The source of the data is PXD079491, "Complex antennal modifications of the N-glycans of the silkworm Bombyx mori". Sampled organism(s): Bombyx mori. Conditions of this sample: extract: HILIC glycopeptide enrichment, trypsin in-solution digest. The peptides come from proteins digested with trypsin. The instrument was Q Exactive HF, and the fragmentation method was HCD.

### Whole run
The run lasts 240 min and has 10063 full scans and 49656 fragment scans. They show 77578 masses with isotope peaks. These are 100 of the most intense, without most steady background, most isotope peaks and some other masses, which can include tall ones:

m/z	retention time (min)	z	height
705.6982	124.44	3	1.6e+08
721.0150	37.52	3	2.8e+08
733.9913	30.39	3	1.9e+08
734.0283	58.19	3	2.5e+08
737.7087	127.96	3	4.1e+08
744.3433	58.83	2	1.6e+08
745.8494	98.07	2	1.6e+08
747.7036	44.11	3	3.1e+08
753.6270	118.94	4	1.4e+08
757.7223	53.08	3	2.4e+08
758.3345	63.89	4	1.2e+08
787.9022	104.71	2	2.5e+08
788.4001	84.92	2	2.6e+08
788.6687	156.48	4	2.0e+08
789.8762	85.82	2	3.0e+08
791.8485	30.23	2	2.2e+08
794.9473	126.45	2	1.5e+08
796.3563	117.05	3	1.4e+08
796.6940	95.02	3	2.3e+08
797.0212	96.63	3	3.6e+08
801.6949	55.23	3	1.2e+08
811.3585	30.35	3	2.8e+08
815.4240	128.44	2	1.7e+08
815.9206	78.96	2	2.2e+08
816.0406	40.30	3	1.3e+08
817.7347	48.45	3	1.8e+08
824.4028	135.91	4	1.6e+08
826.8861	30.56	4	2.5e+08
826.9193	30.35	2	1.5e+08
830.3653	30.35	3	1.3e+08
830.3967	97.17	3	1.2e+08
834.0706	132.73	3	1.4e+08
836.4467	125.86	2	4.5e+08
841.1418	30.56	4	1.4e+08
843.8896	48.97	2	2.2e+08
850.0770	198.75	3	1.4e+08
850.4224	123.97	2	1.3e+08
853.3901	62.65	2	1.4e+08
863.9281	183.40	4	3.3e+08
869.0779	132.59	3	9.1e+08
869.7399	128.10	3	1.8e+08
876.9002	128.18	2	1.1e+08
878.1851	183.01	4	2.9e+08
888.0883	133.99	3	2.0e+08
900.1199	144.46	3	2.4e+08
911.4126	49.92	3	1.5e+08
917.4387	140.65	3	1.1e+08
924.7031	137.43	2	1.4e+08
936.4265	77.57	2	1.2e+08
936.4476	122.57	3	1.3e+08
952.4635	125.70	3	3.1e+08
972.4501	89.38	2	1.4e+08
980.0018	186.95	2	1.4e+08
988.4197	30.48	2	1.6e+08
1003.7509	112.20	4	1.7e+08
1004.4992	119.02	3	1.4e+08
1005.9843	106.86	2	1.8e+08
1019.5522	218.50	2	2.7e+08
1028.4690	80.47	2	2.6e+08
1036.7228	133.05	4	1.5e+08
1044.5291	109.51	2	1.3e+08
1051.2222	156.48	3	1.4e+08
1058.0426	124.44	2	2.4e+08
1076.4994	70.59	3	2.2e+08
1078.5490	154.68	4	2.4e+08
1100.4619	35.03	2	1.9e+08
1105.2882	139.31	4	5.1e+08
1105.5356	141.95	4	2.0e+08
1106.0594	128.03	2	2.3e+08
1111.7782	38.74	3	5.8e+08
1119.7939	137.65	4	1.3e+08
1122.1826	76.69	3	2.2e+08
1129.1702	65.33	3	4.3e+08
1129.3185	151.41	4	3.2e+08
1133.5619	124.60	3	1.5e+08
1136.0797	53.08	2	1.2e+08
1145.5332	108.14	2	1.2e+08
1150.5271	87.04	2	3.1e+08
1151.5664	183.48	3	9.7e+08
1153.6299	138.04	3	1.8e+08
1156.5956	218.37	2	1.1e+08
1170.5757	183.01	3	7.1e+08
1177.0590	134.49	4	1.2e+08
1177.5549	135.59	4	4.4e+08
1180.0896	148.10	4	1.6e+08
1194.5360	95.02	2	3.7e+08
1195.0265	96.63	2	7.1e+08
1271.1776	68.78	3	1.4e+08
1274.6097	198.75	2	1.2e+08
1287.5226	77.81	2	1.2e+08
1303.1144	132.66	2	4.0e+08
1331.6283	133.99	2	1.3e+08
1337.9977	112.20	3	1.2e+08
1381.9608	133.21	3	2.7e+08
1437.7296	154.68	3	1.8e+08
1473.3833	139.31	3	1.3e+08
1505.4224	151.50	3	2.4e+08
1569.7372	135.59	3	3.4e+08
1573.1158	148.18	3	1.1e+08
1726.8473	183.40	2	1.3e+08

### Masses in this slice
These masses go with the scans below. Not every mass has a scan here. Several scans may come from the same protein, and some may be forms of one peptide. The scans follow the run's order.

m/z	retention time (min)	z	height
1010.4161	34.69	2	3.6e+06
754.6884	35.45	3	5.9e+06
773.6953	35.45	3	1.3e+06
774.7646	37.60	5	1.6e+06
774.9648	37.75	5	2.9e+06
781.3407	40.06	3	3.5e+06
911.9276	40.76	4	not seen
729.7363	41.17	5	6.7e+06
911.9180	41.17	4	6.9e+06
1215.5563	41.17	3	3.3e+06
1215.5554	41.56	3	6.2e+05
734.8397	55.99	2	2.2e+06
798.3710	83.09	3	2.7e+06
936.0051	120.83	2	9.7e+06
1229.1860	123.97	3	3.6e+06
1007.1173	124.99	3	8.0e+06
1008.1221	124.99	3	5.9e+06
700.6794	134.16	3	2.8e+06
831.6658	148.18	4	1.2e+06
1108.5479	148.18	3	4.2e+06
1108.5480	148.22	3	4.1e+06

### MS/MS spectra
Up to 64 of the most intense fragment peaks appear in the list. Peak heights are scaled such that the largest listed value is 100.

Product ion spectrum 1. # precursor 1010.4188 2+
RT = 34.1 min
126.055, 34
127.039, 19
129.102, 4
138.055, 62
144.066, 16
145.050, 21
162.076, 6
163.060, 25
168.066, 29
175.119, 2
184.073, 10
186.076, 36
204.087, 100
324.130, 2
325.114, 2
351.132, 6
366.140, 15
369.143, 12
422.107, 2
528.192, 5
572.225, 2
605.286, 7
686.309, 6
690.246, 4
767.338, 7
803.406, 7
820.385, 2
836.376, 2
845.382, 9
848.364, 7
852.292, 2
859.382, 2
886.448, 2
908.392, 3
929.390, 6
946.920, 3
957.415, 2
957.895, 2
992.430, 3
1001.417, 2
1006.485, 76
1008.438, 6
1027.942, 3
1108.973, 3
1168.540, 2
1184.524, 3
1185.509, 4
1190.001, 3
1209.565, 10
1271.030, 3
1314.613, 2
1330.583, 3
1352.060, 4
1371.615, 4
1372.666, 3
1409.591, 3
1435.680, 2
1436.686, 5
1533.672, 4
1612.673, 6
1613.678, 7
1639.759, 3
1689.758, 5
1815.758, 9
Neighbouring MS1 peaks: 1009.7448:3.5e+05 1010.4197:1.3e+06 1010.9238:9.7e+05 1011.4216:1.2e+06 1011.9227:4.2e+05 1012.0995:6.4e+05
Likeliest peptide: no peptide assigned

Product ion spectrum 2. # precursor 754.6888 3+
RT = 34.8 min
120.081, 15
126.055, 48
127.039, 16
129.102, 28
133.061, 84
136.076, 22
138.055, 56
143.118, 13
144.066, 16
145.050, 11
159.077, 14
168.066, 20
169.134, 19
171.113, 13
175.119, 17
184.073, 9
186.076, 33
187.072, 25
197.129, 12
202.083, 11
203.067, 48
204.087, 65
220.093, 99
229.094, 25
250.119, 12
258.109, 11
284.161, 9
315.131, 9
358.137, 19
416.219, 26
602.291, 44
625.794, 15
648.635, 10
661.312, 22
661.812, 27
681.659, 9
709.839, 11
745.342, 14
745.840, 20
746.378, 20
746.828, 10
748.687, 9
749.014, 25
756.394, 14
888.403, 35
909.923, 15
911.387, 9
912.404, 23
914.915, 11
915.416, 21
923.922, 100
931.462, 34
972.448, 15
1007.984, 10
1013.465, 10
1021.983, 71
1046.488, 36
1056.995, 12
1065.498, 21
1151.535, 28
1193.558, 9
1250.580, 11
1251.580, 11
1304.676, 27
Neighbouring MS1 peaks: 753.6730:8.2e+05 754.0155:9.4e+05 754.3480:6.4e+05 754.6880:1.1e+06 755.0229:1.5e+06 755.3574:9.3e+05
Likeliest peptide: VAEQGHSSDKEHIGQGDAPVSN
ID confidence: very likely, 90%
Peak identities: y1 (133.061) | a2 (143.118) | int. DA-CO (159.077) | int. PV-CO (169.134) | b2 (171.113) | int. DA (187.072) | int. PV (197.129) | y2-H2O (202.083) | y2-NH3 (203.067) | y2 (220.093) | int. EQ (258.109) | int. PVS (284.161) | int. EQG (315.131) | int. GQGD (358.137) | y4 (416.219) | b13++ (709.839) | precursor-H2O+++ (748.687) | precursor-NH3+++ (749.014) | b17++ (888.403) | b9 (911.387) | b18-H2O++ (914.915) | b18-NH3++ (915.416) | b18++ (923.922) | b19++ (972.448) | b20-NH3++ (1013.465) | b20++ (1021.983) | b21-NH3++ (1056.995) | b21++ (1065.498)

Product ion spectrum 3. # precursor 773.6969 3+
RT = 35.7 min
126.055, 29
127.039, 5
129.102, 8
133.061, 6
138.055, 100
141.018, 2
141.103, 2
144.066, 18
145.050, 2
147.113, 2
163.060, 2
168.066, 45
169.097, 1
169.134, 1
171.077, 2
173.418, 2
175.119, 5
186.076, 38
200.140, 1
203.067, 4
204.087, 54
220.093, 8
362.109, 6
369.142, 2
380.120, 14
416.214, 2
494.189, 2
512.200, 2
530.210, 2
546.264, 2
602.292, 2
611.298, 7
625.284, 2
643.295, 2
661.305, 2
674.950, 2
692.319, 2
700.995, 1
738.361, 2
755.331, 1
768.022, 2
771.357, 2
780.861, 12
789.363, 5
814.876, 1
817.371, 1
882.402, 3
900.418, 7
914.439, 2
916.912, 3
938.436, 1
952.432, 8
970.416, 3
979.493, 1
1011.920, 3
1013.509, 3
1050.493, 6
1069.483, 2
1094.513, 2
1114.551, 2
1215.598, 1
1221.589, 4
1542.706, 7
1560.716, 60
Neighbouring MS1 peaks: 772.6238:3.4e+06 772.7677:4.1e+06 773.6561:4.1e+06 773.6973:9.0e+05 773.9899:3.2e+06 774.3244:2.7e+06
Likeliest peptide: (+57.02)-VAEQGHSSDKEHIGQGDAPVSN
ID confidence: long shot, 25%
Could also be: VAEQGH(+57.02)SSDKEHIGQGDAPVSN (long shot, 5%); something else (likely, 70%)
The site of the modification is ambiguous.
Peak identities (first sequence): a1 (129.102) | y1 (133.061) | a2 (200.140) | y2-NH3 (203.067) | y2 (220.093) | y4 (416.214) | b6-H2O (661.305) | precursor-NH3+++ (768.022) | b17++ (916.912) | b18++ (952.432) | b20++ (1050.493)

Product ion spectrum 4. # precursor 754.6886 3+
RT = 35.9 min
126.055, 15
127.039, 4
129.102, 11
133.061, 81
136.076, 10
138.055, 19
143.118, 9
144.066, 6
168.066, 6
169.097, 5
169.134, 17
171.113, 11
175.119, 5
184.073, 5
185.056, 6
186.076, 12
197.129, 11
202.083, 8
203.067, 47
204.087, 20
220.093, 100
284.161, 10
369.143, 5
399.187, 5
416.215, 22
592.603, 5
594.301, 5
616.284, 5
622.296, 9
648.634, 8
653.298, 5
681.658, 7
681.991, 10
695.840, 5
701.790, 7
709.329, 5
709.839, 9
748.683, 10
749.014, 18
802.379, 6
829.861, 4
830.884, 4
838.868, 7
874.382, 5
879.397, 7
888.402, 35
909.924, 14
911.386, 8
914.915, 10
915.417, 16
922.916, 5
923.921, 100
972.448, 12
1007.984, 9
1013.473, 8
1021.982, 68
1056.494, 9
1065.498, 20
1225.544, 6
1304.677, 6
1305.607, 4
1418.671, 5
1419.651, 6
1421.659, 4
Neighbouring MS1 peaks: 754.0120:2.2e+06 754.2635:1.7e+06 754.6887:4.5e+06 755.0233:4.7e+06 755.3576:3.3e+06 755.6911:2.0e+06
Same precursor as scan 2. The peaks in common include that scan's b17++, b18++, b19++, b20++, b21++, y1, y2 and y4.
Likeliest peptide: VAEQGHSSDKEHIGQGDAPVSN
ID confidence: near certain, 99%
Peak identities: y1 (133.061) | a2 (143.118) | int. AP (169.097) | int. PV-CO (169.134) | b2 (171.113) | int. PV (197.129) | y2-H2O (202.083) | y2-NH3 (203.067) | y2 (220.093) | int. PVS (284.161) | y4-NH3 (399.187) | y4 (416.215) | a6 (594.301) | b6 (622.296) | b12++ (653.298) | b7 (709.329) | b13++ (709.839) | precursor-H2O+++ (748.683) | precursor-NH3+++ (749.014) | b15++ (802.379) | b16++ (830.884) | b17-H2O++ (879.397) | b17++ (888.402) | b9 (911.386) | b18-H2O++ (914.915) | b18-NH3++ (915.417) | b18++ (923.921) | b19++ (972.448) | b20-NH3++ (1013.473) | b20++ (1021.982) | b21-H2O++ (1056.494) | b21++ (1065.498) | b13 (1418.671)

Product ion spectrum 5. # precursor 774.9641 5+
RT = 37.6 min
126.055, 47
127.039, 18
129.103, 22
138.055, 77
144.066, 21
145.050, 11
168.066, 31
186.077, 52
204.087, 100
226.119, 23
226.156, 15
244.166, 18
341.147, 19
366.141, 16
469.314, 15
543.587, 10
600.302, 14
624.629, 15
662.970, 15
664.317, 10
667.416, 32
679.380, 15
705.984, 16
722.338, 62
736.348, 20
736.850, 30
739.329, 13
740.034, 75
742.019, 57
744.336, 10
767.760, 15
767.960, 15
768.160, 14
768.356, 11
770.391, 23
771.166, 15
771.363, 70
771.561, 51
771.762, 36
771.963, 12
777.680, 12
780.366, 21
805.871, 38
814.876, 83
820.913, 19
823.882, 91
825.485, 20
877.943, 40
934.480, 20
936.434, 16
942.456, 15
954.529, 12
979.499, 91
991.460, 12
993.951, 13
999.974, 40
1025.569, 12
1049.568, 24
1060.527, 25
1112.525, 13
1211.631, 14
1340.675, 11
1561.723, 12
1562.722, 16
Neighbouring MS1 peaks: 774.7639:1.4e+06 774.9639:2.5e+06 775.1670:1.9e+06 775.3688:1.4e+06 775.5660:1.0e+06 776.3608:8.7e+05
Likeliest peptide: TVRPDEVHHQSGESSPQDENTAQEGEAEGTPTPKPK selected as M+1
ID confidence: near certain, 99%
Peak identities: y1-H2O (129.103) | int. PQ (226.119) | y2-H2O (226.156) | y2 (244.166) | int. PQD (341.147) | y4 (469.314) | b10++ (600.302) | b17+++ (624.629) | b18+++ (662.970) | y6 (667.416) | b19+++ (705.984) | b13++ (736.850) | y21+++ (742.019) | y15++ (770.391) | precursor-H2O^5 (771.166) | precursor-NH3^5 (771.363) | precursor-NH3^5 M+1 (771.561) | precursor-NH3^5 M+2 (771.762) | precursor-NH3^5 M+3 (771.963) | b21+++ (777.680) | b14++ (780.366) | b15-H2O++ (814.876) | y16++ (820.913) | b15++ (823.882) | y8 (825.485) | y17++ (877.943) | b8 (934.480) | b17++ (936.434) | y18++ (942.456) | y9 (954.529) | y19-NH3++ (991.460) | b18++ (993.951) | y19++ (999.974) | y10 (1025.569) | y21++ (1112.525) | y12 (1211.631) | y13 (1340.675)

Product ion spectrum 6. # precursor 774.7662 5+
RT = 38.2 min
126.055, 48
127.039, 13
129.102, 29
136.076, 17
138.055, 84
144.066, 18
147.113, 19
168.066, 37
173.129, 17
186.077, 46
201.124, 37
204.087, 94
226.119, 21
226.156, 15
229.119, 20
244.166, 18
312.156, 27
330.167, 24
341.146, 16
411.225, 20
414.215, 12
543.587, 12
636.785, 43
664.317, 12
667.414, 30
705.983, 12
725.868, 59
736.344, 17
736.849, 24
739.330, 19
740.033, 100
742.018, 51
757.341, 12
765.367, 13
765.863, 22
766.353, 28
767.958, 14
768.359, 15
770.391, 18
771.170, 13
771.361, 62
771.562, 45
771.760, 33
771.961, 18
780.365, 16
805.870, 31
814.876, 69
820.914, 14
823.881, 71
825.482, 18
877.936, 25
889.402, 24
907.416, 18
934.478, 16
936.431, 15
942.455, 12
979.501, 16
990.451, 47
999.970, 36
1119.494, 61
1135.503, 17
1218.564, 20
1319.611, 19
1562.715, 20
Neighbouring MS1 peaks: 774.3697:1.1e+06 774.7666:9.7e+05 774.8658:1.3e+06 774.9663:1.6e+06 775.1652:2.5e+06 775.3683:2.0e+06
Likeliest peptide: TVRPDEVHHQSGESSPQDENTAQEGEAEGTPTPKPK
ID confidence: very likely, 90%
Peak identities: y1-H2O (129.102) | y1 (147.113) | a2 (173.129) | b2 (201.124) | y2-H2O (226.156) | y2 (244.166) | int. PQD (341.146) | y6 (667.414) | b19+++ (705.983) | y14-H2O++ (725.868) | b13++ (736.849) | y21+++ (742.018) | y15++ (770.391) | precursor-NH3^5 (771.361) | precursor-NH3^5 M+1 (771.562) | precursor-NH3^5 M+2 (771.760) | precursor-NH3^5 M+3 (771.961) | b14++ (780.365) | b15-H2O++ (814.876) | y16++ (820.914) | b15++ (823.881) | y8 (825.482) | y17++ (877.936) | b8 (934.478) | b17++ (936.431) | y18++ (942.455) | y19++ (999.970)

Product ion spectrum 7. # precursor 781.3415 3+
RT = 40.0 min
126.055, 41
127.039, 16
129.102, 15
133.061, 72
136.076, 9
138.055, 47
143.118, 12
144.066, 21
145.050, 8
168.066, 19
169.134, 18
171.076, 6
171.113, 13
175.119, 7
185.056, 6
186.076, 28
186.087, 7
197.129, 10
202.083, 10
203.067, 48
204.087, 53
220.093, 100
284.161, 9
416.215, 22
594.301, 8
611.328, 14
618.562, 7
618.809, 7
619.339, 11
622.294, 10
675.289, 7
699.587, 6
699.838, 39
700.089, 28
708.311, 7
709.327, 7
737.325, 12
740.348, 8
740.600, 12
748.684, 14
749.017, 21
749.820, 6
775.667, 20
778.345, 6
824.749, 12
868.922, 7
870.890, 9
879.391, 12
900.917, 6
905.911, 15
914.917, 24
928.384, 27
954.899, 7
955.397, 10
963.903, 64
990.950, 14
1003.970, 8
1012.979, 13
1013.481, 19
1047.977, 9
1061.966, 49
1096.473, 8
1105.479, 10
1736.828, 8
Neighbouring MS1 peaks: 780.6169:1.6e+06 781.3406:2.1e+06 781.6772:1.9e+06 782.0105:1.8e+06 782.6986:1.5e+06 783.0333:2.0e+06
Compared with scan 2, this peptide measures about 79.96 Da heavier. The peaks in common include that scan's b2, y1, y2 and y4. Moved by the same mass, divided by the ion's charge: scan 2's b13++ to 749.820, b17++ to 928.384, b18++ to 963.903, b20++ to 1061.966, b21++ to 1105.479.
Likeliest peptide: VAEQGHSS(+79.97)DKEHIGQGDAPVSN
ID confidence: likely, 65%
Could also be: VAEQGHS(+79.97)SDKEHIGQGDAPVSN (long shot, 10%); something else (long shot, 25%)
The site of the modification is ambiguous.
Peak identities (first sequence): y1 (133.061) | a2 (143.118) | int. PV-CO (169.134) | b2 (171.113) | int. QG (186.087) | int. PV (197.129) | y2-H2O (202.083) | y2-NH3 (203.067) | y2 (220.093) | int. PVS (284.161) | y4 (416.215) | a6 (594.301) | b6 (622.294) | b7 (709.327) | precursor-H3PO4+++ (748.684) | precursor-H3PO4+++ M+1 (749.017) | b13++ (749.820) | precursor-NH3+++ (775.667) | b17-H3PO4++ (879.391) | b18-H3PO4++ (914.917) | b17++ (928.384) | b18-H2O++ (954.899) | b18-NH3++ (955.397) | b18++ (963.903) | b20-H3PO4++ (1012.979) | b20-H3PO4++ M+1 (1013.481) | b20++ (1061.966) | b21-H2O++ (1096.473) | b21++ (1105.479)

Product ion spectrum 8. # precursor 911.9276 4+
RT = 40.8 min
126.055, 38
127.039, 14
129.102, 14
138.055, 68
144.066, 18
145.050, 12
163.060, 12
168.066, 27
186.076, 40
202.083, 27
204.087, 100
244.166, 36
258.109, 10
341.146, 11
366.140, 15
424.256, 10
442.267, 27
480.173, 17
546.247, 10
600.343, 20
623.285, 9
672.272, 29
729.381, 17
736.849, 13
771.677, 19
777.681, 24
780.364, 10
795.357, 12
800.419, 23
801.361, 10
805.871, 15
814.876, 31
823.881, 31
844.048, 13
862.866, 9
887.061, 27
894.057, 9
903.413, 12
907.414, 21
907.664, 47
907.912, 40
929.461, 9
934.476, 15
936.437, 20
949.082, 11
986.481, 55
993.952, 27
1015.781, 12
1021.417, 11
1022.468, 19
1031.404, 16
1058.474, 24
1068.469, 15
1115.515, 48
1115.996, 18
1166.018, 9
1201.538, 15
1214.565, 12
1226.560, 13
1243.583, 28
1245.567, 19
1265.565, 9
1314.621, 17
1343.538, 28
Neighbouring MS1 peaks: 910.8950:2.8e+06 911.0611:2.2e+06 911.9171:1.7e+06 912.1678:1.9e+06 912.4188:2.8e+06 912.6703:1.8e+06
Against scan 6, the neutral mass is about 225.11 Da lighter. The peaks in common include scan 6's b8, b13++, b14++, b15++, b17++ and y2.
Likeliest peptide: TVRPDEVHHQSGESSPQDENTAQEGEAEGTPTPK
ID confidence: near certain, 99%
Peak identities: y1-H2O (129.102) | y2 (244.166) | int. QE (258.109) | int. PQD (341.146) | y4-H2O (424.256) | y4 (442.267) | y7 (729.381) | b13++ (736.849) | b21+++ (777.681) | b14++ (780.364) | y8 (800.419) | b22+++ (801.361) | b15-H2O++ (814.876) | b15++ (823.881) | b23+++ (844.048) | b24+++ (887.061) | precursor-H2O++++ (907.414) | precursor-NH3++++ (907.664) | precursor-NH3++++ M+1 (907.912) | y9 (929.461) | b8 (934.476) | b17++ (936.437) | b26+++ (949.082) | y10 (986.481) | b18++ (993.952) | b28+++ (1015.781) | b19++ (1058.474) | b30+++ (1068.469) | y11 (1115.515) | b21++ (1166.018) | b22++ (1201.538) | y12-NH3 (1226.560) | y12 (1243.583) | b23++ (1265.565) | y13 (1314.621)

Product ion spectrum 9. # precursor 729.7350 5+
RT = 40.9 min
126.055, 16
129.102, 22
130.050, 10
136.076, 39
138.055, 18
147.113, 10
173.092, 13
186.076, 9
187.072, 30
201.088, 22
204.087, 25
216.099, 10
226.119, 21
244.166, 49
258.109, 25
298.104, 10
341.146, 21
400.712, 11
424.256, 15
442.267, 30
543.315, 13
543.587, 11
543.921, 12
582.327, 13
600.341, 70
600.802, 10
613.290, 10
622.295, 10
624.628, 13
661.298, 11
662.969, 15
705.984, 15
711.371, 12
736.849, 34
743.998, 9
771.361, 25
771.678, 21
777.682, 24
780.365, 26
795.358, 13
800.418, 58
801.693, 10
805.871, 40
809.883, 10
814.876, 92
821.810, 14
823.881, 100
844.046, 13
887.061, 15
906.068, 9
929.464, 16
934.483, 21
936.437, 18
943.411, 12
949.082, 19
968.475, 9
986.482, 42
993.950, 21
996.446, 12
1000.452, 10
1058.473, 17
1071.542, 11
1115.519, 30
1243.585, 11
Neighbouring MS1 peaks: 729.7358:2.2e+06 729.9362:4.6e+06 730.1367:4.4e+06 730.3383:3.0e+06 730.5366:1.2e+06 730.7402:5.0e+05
The same neutral mass as scan 8, at another charge and at about the same time. Recurring here: scan 8's b26+++, y2, y4, y8, y9, y10, y11 and y12.
Likeliest peptide: TVRPDEVHHQSGESSPQDENTAQEGEAEGTPTPK
ID confidence: near certain, 99%
Peak identities: y1-H2O (129.102) | y1 (147.113) | int. TA (173.092) | int. GE (187.072) | int. EA (201.088) | int. QS (216.099) | int. PQ (226.119) | y2 (244.166) | int. QE (258.109) | int. PQD (341.146) | y8++ (400.712) | y4-H2O (424.256) | y4 (442.267) | y5 (543.315) | y6-H2O (582.327) | y6 (600.341) | y12-H2O++ (613.290) | y12++ (622.295) | b17+++ (624.628) | b18+++ (662.969) | b19+++ (705.984) | y7-H2O (711.371) | b13++ (736.849) | b20+++ (743.998) | b14-H2O++ (771.361) | b21+++ (777.682) | b14++ (780.365) | y8 (800.418) | b15-H2O++ (814.876) | b15++ (823.881) | b23+++ (844.046) | b24+++ (887.061) | b25+++ (906.068) | y9 (929.464) | b8 (934.483) | b17++ (936.437) | b26+++ (949.082) | y10-H2O (968.475) | y10 (986.482) | b18++ (993.950) | b19++ (1058.473) | b9 (1071.542) | y11 (1115.519) | y12 (1243.585)

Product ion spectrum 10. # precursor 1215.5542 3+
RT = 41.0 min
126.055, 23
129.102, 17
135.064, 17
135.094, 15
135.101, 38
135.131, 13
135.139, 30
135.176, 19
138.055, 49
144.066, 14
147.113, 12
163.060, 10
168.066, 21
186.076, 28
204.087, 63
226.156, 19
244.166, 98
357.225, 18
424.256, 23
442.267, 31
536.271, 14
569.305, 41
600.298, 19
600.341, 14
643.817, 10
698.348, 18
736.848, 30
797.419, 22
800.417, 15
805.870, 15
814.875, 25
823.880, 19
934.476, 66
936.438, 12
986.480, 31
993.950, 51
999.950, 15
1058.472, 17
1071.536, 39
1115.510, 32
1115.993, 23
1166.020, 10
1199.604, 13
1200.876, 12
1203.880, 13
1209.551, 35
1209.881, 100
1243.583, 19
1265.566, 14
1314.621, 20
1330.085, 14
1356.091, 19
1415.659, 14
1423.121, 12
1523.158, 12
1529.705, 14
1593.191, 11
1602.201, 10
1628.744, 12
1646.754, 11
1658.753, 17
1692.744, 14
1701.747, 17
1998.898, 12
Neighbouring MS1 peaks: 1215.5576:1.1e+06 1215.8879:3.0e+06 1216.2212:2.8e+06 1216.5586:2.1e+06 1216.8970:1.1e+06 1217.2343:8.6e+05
The same neutral mass as scan 9, in a different charge state and at about the same time. Shared peaks include that scan's b19++, y1, y2, y4, y6, y8, y10 and y12.
Likeliest peptide: TVRPDEVHHQSGESSPQDENTAQEGEAEGTPTPK
ID confidence: near certain, 99%
Peak identities: y1-H2O (129.102) | y1 (147.113) | y2-H2O (226.156) | y2 (244.166) | b3 (357.225) | y4-H2O (424.256) | y4 (442.267) | b9++ (536.271) | b5 (569.305) | b10++ (600.298) | y6 (600.341) | b11++ (643.817) | b6 (698.348) | b13++ (736.848) | b7 (797.419) | y8 (800.417) | b15-H2O++ (814.875) | b15++ (823.880) | b8 (934.476) | b17++ (936.438) | y10 (986.480) | b18++ (993.950) | y19++ (999.950) | b19++ (1058.472) | b9 (1071.536) | b21++ (1166.020) | b10 (1199.604) | precursor-H2O+++ (1209.551) | precursor-NH3+++ (1209.881) | y12 (1243.583) | b23++ (1265.566) | y13 (1314.621) | b24++ (1330.085) | y26++ (1356.091) | y14 (1415.659) | b26++ (1423.121) | b28++ (1523.158) | y15 (1529.705) | b30-H2O++ (1593.191) | b30++ (1602.201) | b15-H2O (1628.744) | b15 (1646.754) | y16 (1658.753) | b32-NH3++ (1692.744) | y19 (1998.898)

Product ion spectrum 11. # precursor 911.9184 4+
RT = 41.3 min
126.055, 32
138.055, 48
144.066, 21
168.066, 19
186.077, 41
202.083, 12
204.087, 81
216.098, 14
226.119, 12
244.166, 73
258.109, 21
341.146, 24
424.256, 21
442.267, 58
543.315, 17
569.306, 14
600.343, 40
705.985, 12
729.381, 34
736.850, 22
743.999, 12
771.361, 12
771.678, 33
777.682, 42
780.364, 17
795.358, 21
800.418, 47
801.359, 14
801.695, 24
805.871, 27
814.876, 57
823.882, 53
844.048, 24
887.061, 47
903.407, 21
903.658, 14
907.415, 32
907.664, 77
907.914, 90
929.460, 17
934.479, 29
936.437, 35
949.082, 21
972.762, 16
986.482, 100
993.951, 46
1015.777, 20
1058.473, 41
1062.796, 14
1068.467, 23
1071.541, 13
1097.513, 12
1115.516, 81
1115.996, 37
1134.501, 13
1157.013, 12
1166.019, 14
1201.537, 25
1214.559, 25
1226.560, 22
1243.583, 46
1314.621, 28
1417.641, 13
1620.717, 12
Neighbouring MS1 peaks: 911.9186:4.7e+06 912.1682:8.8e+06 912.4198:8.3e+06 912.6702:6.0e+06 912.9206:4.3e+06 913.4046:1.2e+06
The same neutral mass as scan 10, in a different charge state and at about the same time. Recurring here: that scan's b19++, b21++, y2, y4, y8, y10, y12 and y13.
Likeliest peptide: TVRPDEVHHQSGESSPQDENTAQEGEAEGTPTPK
ID confidence: near certain, 99%
Peak identities: int. QS (216.098) | int. PQ (226.119) | y2 (244.166) | int. QE (258.109) | int. PQD (341.146) | y4-H2O (424.256) | y4 (442.267) | y5 (543.315) | b5 (569.306) | b19+++ (705.985) | y7 (729.381) | b13++ (736.850) | b20+++ (743.999) | b14-H2O++ (771.361) | b21+++ (777.682) | b14++ (780.364) | y8 (800.418) | b22+++ (801.359) | b22+++ M+1 (801.695) | b15-H2O++ (814.876) | b15++ (823.882) | b23+++ (844.048) | b24+++ (887.061) | precursor-H2O++++ (907.415) | precursor-NH3++++ (907.664) | precursor-NH3++++ M+1 (907.914) | y9 (929.460) | b8 (934.479) | b17++ (936.437) | b26+++ (949.082) | b27+++ (972.762) | y10 (986.482) | b18++ (993.951) | b28+++ (1015.777) | b19++ (1058.473) | b30+++ (1068.467) | b9 (1071.541) | y11-H2O (1097.513) | y11 (1115.516) | b32+++ (1134.501) | b21-H2O++ (1157.013) | b21++ (1166.019) | b22++ (1201.537) | y12-NH3 (1226.560) | y12 (1243.583) | y13 (1314.621)

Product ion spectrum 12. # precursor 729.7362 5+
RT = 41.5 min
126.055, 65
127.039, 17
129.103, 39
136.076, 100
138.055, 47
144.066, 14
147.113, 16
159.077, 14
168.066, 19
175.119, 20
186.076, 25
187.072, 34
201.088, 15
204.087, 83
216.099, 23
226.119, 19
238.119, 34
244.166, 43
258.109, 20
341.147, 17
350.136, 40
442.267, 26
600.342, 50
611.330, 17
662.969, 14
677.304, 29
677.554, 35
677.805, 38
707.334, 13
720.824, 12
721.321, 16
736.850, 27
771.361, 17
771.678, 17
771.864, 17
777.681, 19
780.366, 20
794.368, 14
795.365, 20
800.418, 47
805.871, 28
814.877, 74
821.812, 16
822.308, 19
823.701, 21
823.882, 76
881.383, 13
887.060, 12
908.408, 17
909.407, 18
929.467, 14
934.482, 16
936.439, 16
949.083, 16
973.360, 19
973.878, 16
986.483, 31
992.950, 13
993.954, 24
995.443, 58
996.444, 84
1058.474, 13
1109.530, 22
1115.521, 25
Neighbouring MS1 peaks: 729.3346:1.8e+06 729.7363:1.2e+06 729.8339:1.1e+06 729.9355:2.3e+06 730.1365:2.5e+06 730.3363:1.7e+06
Same neutral mass as scan 11, at another charge and at about the same time. The peaks in common include that scan's b24+++, b26+++, y2, y4, y8, y9, y10 and y11.
Likeliest peptide: TVRPDEVHHQSGESSPQDENTAQEGEAEGTPTPK
ID confidence: very likely, 90%
Peak identities: y1-H2O (129.103) | y1 (147.113) | y2 (244.166) | int. GEA (258.109) | int. PQD (341.147) | y4 (442.267) | y6 (600.342) | b18+++ (662.969) | b13++ (736.850) | b14-H2O++ (771.361) | b14-H2O++ M+1 (771.864) | b21+++ (777.681) | b14++ (780.366) | y8 (800.418) | b15-H2O++ (814.877) | b15++ (823.882) | b24+++ (887.060) | y9 (929.467) | b8 (934.482) | b17++ (936.439) | b26+++ (949.083) | y10 (986.483) | b18++ (993.954) | b19++ (1058.474) | y11 (1115.521)

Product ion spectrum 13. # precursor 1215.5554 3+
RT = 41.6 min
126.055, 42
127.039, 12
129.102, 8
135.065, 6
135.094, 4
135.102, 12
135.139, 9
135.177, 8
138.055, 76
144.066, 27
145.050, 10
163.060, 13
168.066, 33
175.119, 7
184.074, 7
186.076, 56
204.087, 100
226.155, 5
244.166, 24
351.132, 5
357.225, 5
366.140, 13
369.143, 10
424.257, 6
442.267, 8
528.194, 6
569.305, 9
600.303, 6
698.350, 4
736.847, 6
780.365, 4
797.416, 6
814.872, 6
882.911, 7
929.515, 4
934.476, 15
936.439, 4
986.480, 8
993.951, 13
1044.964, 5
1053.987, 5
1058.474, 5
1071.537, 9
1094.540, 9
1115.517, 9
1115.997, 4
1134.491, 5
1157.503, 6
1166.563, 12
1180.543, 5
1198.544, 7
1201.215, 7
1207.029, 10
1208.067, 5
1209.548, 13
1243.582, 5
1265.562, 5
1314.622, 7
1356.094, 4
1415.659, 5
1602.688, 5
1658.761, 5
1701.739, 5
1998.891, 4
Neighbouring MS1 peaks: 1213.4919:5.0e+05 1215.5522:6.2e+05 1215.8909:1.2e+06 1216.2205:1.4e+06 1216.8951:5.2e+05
The same neutral mass as scan 11, at another charge and at about the same time. Recurring here: that scan's b18++, b19++, y2, y4, y10, y11, y12 and y13.
Likeliest peptide: TVRPDEVHHQSGESSPQDENTAQEGEAEGTPTPK
ID confidence: near certain, 99%
Peak identities: y1-H2O (129.102) | y2-H2O (226.155) | y2 (244.166) | b3 (357.225) | y4-H2O (424.257) | y4 (442.267) | b5 (569.305) | b10++ (600.303) | b6 (698.350) | b13++ (736.847) | b14++ (780.365) | b7 (797.416) | b15-H2O++ (814.872) | b8 (934.476) | b17++ (936.439) | y10 (986.480) | b18++ (993.951) | b19++ (1058.474) | b9 (1071.537) | y11 (1115.517) | b21-NH3++ (1157.503) | precursor-H2O+++ (1209.548) | y12 (1243.582) | b23++ (1265.562) | y13 (1314.622) | y26++ (1356.094) | y14 (1415.659) | y16 (1658.761) | y19 (1998.891)

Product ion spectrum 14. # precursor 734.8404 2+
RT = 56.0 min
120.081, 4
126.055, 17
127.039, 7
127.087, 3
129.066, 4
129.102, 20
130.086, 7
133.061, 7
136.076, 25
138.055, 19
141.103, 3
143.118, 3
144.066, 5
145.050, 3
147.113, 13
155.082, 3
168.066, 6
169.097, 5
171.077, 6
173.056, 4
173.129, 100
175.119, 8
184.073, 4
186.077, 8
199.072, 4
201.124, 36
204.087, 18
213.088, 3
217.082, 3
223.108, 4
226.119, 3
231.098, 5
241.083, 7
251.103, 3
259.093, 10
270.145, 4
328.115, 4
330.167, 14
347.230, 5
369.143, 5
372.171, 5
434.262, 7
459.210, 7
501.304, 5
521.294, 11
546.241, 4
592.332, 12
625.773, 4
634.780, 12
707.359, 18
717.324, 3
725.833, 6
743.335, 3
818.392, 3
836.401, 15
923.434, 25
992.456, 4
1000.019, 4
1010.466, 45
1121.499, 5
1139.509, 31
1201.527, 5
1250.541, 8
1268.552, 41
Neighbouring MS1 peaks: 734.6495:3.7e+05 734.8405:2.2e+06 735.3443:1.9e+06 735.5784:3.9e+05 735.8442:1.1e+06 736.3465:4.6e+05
Likeliest peptide: SIEESSEDASSSIK
ID confidence: near certain, 99%
Peak identities: y1-H2O (129.102) | y1-NH3 (130.086) | y1 (147.113) | a2 (173.129) | int. ES-H2O (199.072) | b2 (201.124) | int. ES (217.082) | int. EE-CO (231.098) | int. EE-H2O (241.083) | int. EE (259.093) | b3 (330.167) | y3 (347.230) | y4 (434.262) | b4 (459.210) | y5 (521.294) | b5 (546.241) | y6 (592.332) | y12-H2O++ (625.773) | y12++ (634.780) | y7 (707.359) | precursor-H2O++ (725.833) | y8-H2O (818.392) | y8 (836.401) | y9 (923.434) | y10-H2O (992.456) | y10 (1010.466) | y11-H2O (1121.499) | y11 (1139.509) | y12-H2O (1250.541) | y12 (1268.552)

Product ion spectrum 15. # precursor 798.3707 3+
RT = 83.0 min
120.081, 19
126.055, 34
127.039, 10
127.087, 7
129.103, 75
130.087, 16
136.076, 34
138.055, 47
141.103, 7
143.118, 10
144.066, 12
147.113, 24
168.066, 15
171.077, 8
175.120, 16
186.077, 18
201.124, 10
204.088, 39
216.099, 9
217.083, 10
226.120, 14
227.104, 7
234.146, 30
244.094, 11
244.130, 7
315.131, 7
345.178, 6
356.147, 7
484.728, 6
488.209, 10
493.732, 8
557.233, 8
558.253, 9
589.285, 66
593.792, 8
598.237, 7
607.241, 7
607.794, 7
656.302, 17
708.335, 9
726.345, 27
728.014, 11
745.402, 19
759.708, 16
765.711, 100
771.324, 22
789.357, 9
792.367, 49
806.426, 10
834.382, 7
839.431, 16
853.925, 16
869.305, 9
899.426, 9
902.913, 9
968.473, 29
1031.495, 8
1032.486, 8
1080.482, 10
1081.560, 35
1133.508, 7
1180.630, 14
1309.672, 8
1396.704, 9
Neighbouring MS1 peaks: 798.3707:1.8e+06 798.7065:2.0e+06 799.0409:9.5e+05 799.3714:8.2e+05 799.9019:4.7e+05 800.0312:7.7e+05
Likeliest peptide: ERSDS(+79.97)VDKSEVLELHPEESK
ID confidence: very likely, 90%
Could also be: ERS(+79.97)DSVDKSEVLELHPEESK (long shot, 5%)
The site of the modification is ambiguous.
Peak identities (first sequence): y1-H2O (129.103) | y1-NH3 (130.087) | y1 (147.113) | int. SE (217.083) | int. PE (227.104) | y2 (234.146) | int. DK (244.130) | y3-H2O (345.178) | int. PEE (356.147) | b4 (488.209) | b9-H3PO4++ (493.732) | b5-H3PO4 (557.233) | b10-H3PO4++ (558.253) | y5 (589.285) | b10-H2O++ (598.237) | b10++ (607.241) | b11-H3PO4++ (607.794) | b6-H3PO4 (656.302) | y6-H2O (708.335) | y6 (726.345) | precursor-H3PO4+++ (765.711) | b7-H3PO4 (771.324) | precursor-H2O+++ (792.367) | b14++ (834.382) | y7 (839.431) | b15-H3PO4++ (853.925) | b7 (869.305) | b8-H3PO4 (899.426) | b15++ (902.913) | y8 (968.473) | b18-H3PO4++ (1031.495) | b18++ (1080.482) | y9 (1081.560) | y10 (1180.630) | y11 (1309.672) | y12 (1396.704)

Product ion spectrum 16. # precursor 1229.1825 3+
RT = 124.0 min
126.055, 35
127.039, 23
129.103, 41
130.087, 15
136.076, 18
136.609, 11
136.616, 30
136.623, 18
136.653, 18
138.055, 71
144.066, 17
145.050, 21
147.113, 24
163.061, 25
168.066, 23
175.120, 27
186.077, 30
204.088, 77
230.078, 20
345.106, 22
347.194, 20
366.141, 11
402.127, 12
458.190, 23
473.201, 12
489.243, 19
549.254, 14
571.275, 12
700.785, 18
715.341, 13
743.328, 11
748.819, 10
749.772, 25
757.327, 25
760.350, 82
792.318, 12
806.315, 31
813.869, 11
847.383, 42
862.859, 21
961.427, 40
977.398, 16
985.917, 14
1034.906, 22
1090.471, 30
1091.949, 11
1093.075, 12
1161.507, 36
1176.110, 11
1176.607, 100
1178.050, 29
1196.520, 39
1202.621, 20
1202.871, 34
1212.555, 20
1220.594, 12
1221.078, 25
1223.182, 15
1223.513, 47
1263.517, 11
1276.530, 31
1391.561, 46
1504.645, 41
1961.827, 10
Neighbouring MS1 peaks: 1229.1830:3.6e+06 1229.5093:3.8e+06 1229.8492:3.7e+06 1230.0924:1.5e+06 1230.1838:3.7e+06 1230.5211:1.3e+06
Likeliest peptide: GDNDGKKS(+79.97)DDEQELINDDILDDAENSPNSDAEK
ID confidence: very likely, 90%
Peak identities: y1-H2O (129.103) | y1-NH3 (130.087) | y1 (147.113) | int. DN (230.078) | int. DND (345.106) | y3 (347.194) | b4 (402.127) | int. INDD (458.190) | y5 (549.254) | b13-H3PO4++ (700.785) | b7 (715.341) | y7-NH3 (743.328) | b13++ (749.772) | b14-H3PO4++ (757.327) | y7 (760.350) | b14++ (806.315) | b15-H3PO4++ (813.869) | y8 (847.383) | b15++ (862.859) | y9 (961.427) | b17++ (977.398) | b18-H3PO4++ (985.917) | b18++ (1034.906) | y10 (1090.471) | y11 (1161.507) | precursor-H3PO4+++ (1196.520) | precursor-H2O+++ (1223.182) | precursor-NH3+++ (1223.513) | y12 (1276.530) | y13 (1391.561) | y14 (1504.645) | y18 (1961.827)

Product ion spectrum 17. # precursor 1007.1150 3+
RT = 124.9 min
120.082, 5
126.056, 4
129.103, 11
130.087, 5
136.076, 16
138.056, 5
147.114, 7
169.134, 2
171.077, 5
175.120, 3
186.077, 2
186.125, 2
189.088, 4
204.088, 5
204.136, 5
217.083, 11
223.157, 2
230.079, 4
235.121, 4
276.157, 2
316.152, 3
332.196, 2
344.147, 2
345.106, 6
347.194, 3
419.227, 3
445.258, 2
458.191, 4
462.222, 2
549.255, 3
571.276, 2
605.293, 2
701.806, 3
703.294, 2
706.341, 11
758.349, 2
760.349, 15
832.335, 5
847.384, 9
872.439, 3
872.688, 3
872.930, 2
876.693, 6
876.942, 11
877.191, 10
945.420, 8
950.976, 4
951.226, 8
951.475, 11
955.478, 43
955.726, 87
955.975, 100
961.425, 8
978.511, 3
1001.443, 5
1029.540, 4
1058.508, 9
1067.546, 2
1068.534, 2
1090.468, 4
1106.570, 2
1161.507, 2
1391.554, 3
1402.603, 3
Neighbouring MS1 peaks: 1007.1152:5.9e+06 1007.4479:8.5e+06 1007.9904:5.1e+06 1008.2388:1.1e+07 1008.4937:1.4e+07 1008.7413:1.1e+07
Against scan 16, the neutral mass is about 666.20 Da lighter. The peaks in common include that scan's y3, y5, y7, y8, y9, y10, y11 and y13. Shifted by that mass, divided by the ion's charge: scan 16's b18++ to 701.806 (b12++ here).
Likeliest peptide: KSDDEQELINDDILDDAENSPNSDAEK
ID confidence: near certain, 99%
Peak identities: y1-H2O (129.103) | y1-NH3 (130.087) | y1 (147.114) | y2 (276.157) | y3 (347.194) | y4 (462.222) | y5 (549.255) | b12++ (701.806) | b6 (703.294) | b13++ (758.349) | y7 (760.349) | b7 (832.335) | y8 (847.384) | b8 (945.420) | y9 (961.425) | precursor-NH3+++ (1001.443) | b9 (1058.508) | y10 (1090.468) | y11 (1161.507) | y13 (1391.554) | b12 (1402.603)

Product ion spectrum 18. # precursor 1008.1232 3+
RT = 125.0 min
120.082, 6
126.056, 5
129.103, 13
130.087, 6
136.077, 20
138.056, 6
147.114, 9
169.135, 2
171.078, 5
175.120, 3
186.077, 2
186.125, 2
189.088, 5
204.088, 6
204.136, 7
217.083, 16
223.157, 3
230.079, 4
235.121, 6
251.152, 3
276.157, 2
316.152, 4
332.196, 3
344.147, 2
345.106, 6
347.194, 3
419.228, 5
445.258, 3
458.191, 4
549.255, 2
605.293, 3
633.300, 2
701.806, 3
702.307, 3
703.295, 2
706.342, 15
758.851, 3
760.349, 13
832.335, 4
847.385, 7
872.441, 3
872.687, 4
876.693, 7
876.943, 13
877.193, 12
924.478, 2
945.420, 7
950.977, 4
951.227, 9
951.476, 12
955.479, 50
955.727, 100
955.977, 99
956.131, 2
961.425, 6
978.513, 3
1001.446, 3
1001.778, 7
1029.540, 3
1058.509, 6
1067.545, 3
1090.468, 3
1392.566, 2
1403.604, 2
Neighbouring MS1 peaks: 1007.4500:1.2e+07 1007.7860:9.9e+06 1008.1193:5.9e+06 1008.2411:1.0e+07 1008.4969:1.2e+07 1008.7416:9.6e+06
Likeliest peptide: KSDDEQELINDDILDDAENSPNSDAEK selected as M+3
ID confidence: likely, 65%
Could also be: KSDDEQELIN(+0.98)DDILDDAENSPNSDAEK selected as M+2 (long shot, 25%)
Either deamidation, or the instrument picked a heavier isotope.
Peak identities (first sequence): y1-H2O (129.103) | y1-NH3 (130.087) | y1 (147.114) | y2 (276.157) | y3 (347.194) | y5 (549.255) | b12++ (701.806) | b12++ M+1 (702.307) | b6 (703.295) | y7 (760.349) | b7 (832.335) | y8 (847.385) | b8 (945.420) | y9 (961.425) | precursor-NH3+++ (1001.446) | precursor-NH3+++ M+1 (1001.778) | b9 (1058.509) | y10 (1090.468)

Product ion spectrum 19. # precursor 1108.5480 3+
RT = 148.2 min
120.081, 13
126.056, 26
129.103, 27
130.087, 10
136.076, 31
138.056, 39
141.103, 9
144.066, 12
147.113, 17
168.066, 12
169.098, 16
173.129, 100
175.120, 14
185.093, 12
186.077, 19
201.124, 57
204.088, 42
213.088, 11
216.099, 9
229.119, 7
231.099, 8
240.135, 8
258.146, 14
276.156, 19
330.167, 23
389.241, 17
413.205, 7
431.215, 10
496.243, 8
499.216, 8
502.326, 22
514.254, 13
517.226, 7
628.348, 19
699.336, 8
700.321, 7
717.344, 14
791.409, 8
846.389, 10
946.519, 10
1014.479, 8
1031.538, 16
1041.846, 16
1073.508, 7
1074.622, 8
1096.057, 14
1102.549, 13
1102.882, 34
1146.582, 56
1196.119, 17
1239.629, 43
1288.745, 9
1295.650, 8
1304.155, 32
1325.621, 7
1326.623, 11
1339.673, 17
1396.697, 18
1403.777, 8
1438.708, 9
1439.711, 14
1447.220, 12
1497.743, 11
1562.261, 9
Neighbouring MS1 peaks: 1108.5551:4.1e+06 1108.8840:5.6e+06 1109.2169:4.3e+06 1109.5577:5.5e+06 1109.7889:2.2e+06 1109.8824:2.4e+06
Likeliest peptide: TVETTNAESVTENNESTLDTLKDETVLIEK
ID confidence: near certain, 99%
Peak identities: y1-H2O (129.103) | y1-NH3 (130.087) | y1 (147.113) | a2 (173.129) | b2 (201.124) | int. ET-H2O (213.088) | int. TN (216.099) | int. VE (229.119) | int. ET (231.099) | y2-H2O (258.146) | y2 (276.156) | b3 (330.167) | y3 (389.241) | b4-H2O (413.205) | b4 (431.215) | y4 (502.326) | b5-H2O (514.254) | b7-H2O (699.336) | b7-NH3 (700.321) | b7 (717.344) | b8 (846.389) | y8 (946.519) | b10-H2O (1014.479) | y18++ (1031.538) | y28+++ (1041.846) | y19++ (1096.057) | precursor-H2O+++ (1102.549) | precursor-NH3+++ (1102.882) | y20++ (1146.582) | y21++ (1196.119) | y22++ (1239.629) | y11 (1288.745) | y23-NH3++ (1295.650) | y23++ (1304.155) | y24++ (1339.673) | y25++ (1396.697) | y12 (1403.777) | y26-NH3++ (1438.708) | y26++ (1447.220) | y27++ (1497.743) | y28++ (1562.261)

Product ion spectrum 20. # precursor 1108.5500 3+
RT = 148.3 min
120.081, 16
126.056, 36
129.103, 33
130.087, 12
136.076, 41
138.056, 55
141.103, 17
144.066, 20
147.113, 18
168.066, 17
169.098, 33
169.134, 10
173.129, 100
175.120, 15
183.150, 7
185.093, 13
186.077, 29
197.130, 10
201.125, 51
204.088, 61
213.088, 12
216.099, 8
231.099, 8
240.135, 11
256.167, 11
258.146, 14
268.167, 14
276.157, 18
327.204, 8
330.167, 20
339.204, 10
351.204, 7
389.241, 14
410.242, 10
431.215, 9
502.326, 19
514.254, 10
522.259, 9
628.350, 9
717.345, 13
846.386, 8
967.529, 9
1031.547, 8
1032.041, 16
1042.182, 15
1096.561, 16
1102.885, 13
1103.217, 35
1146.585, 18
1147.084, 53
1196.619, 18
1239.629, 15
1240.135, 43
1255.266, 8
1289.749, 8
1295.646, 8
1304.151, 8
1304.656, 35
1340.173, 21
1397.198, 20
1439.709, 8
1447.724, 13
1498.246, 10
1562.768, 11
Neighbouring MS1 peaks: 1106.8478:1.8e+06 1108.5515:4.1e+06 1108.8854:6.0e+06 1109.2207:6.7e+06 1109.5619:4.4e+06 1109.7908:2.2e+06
The same precursor as scan 19 and at about the same time. Shared peaks include that scan's b8, y1, y2, y3, y4, y20++, y22++ and y23++.
Likeliest peptide: TVETTNAESVTENNESTLDTLKDETVLIEK
ID confidence: very likely, 90%
Peak identities: y1-H2O (129.103) | y1-NH3 (130.087) | y1 (147.113) | a2 (173.129) | b2 (201.125) | y2-H2O (258.146) | y2 (276.157) | b3 (330.167) | y3 (389.241) | b4 (431.215) | y4 (502.326) | b5-H2O (514.254) | b7 (717.345) | b8 (846.386) | precursor-NH3+++ (1102.885) | precursor-NH3+++ M+1 (1103.217) | y20++ (1146.585) | y22++ (1239.629) | y22++ M+1 (1240.135) | y23-NH3++ (1295.646) | y23++ (1304.151)

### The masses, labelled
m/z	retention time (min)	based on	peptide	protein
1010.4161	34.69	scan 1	not assigned	-
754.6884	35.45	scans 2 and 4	VAEQGHSSDKEHIGQGDAPVSN	Constitutive coactivator of PPAR-gamma-like protein 1 (A0A8R2DP16)
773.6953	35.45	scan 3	(+57.02)-VAEQGHSSDKEHIGQGDAPVSN (only a guess)	Constitutive coactivator of PPAR-gamma-like protein 1 (A0A8R2DP16), if the peptide is right
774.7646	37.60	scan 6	TVRPDEVHHQSGESSPQDENTAQEGEAEGTPTPKPK	Constitutive coactivator of PPAR-gamma-like protein 1 (A0A8R2DP16)
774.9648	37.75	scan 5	TVRPDEVHHQSGESSPQDENTAQEGEAEGTPTPKPK selected as M+1	Constitutive coactivator of PPAR-gamma-like protein 1 (A0A8R2DP16)
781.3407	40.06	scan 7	VAEQGHSS(+79.97)DKEHIGQGDAPVSN (uncertain)	Constitutive coactivator of PPAR-gamma-like protein 1 (A0A8R2DP16), if the peptide is right
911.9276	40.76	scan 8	TVRPDEVHHQSGESSPQDENTAQEGEAEGTPTPK	Constitutive coactivator of PPAR-gamma-like protein 1 (A0A8R2DP16)
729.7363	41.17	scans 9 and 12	TVRPDEVHHQSGESSPQDENTAQEGEAEGTPTPK	Constitutive coactivator of PPAR-gamma-like protein 1 (A0A8R2DP16)
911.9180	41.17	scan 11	TVRPDEVHHQSGESSPQDENTAQEGEAEGTPTPK	Constitutive coactivator of PPAR-gamma-like protein 1 (A0A8R2DP16)
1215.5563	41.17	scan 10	TVRPDEVHHQSGESSPQDENTAQEGEAEGTPTPK	Constitutive coactivator of PPAR-gamma-like protein 1 (A0A8R2DP16)
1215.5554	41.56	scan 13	TVRPDEVHHQSGESSPQDENTAQEGEAEGTPTPK	Constitutive coactivator of PPAR-gamma-like protein 1 (A0A8R2DP16)
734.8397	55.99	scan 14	SIEESSEDASSSIK	Venom dipeptidyl peptidase 4 (A0A8R2R648)
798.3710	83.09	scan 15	ERSDS(+79.97)VDKSEVLELHPEESK (site uncertain)	Venom dipeptidyl peptidase 4 (A0A8R2R648)
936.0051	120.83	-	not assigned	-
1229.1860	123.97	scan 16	GDNDGKKS(+79.97)DDEQELINDDILDDAENSPNSDAEK	Thioredoxin domain-containing protein (A0A8R2C4S1)
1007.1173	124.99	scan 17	KSDDEQELINDDILDDAENSPNSDAEK	Thioredoxin domain-containing protein (A0A8R2C4S1)
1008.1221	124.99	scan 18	KSDDEQELINDDILDDAENSPNSDAEK selected as M+3 (uncertain)	Thioredoxin domain-containing protein (A0A8R2C4S1)
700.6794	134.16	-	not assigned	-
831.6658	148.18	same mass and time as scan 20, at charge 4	TVETTNAESVTENNESTLDTLKDETVLIEK	Venom dipeptidyl peptidase 4 (A0A8R2R648)
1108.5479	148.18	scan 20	TVETTNAESVTENNESTLDTLKDETVLIEK	Venom dipeptidyl peptidase 4 (A0A8R2R648)
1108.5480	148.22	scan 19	TVETTNAESVTENNESTLDTLKDETVLIEK	Venom dipeptidyl peptidase 4 (A0A8R2R648)

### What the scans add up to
- Scans 2, 4, 5, 6, 8, 9, 10, 11, 12 and 13: 3 peptides of Constitutive coactivator of PPAR-gamma-like protein 1 (A0A8R2DP16). These scans cover residues 848-883 and 920-941 of its 941 residues. Scans 3 and 7 may belong here too.
- Scans 14, 15, 19 and 20: 3 peptides of Venom dipeptidyl peptidase 4 (100270778, A0A8R2R648). These scans cover residues 202-215, 284-313 and 343-362 of its 1590 residues.
- Scans 16, 17 and 18: 2 peptides of Thioredoxin domain-containing protein (A0A8R2C4S1). These scans cover residues 231-263 of its 306 residues.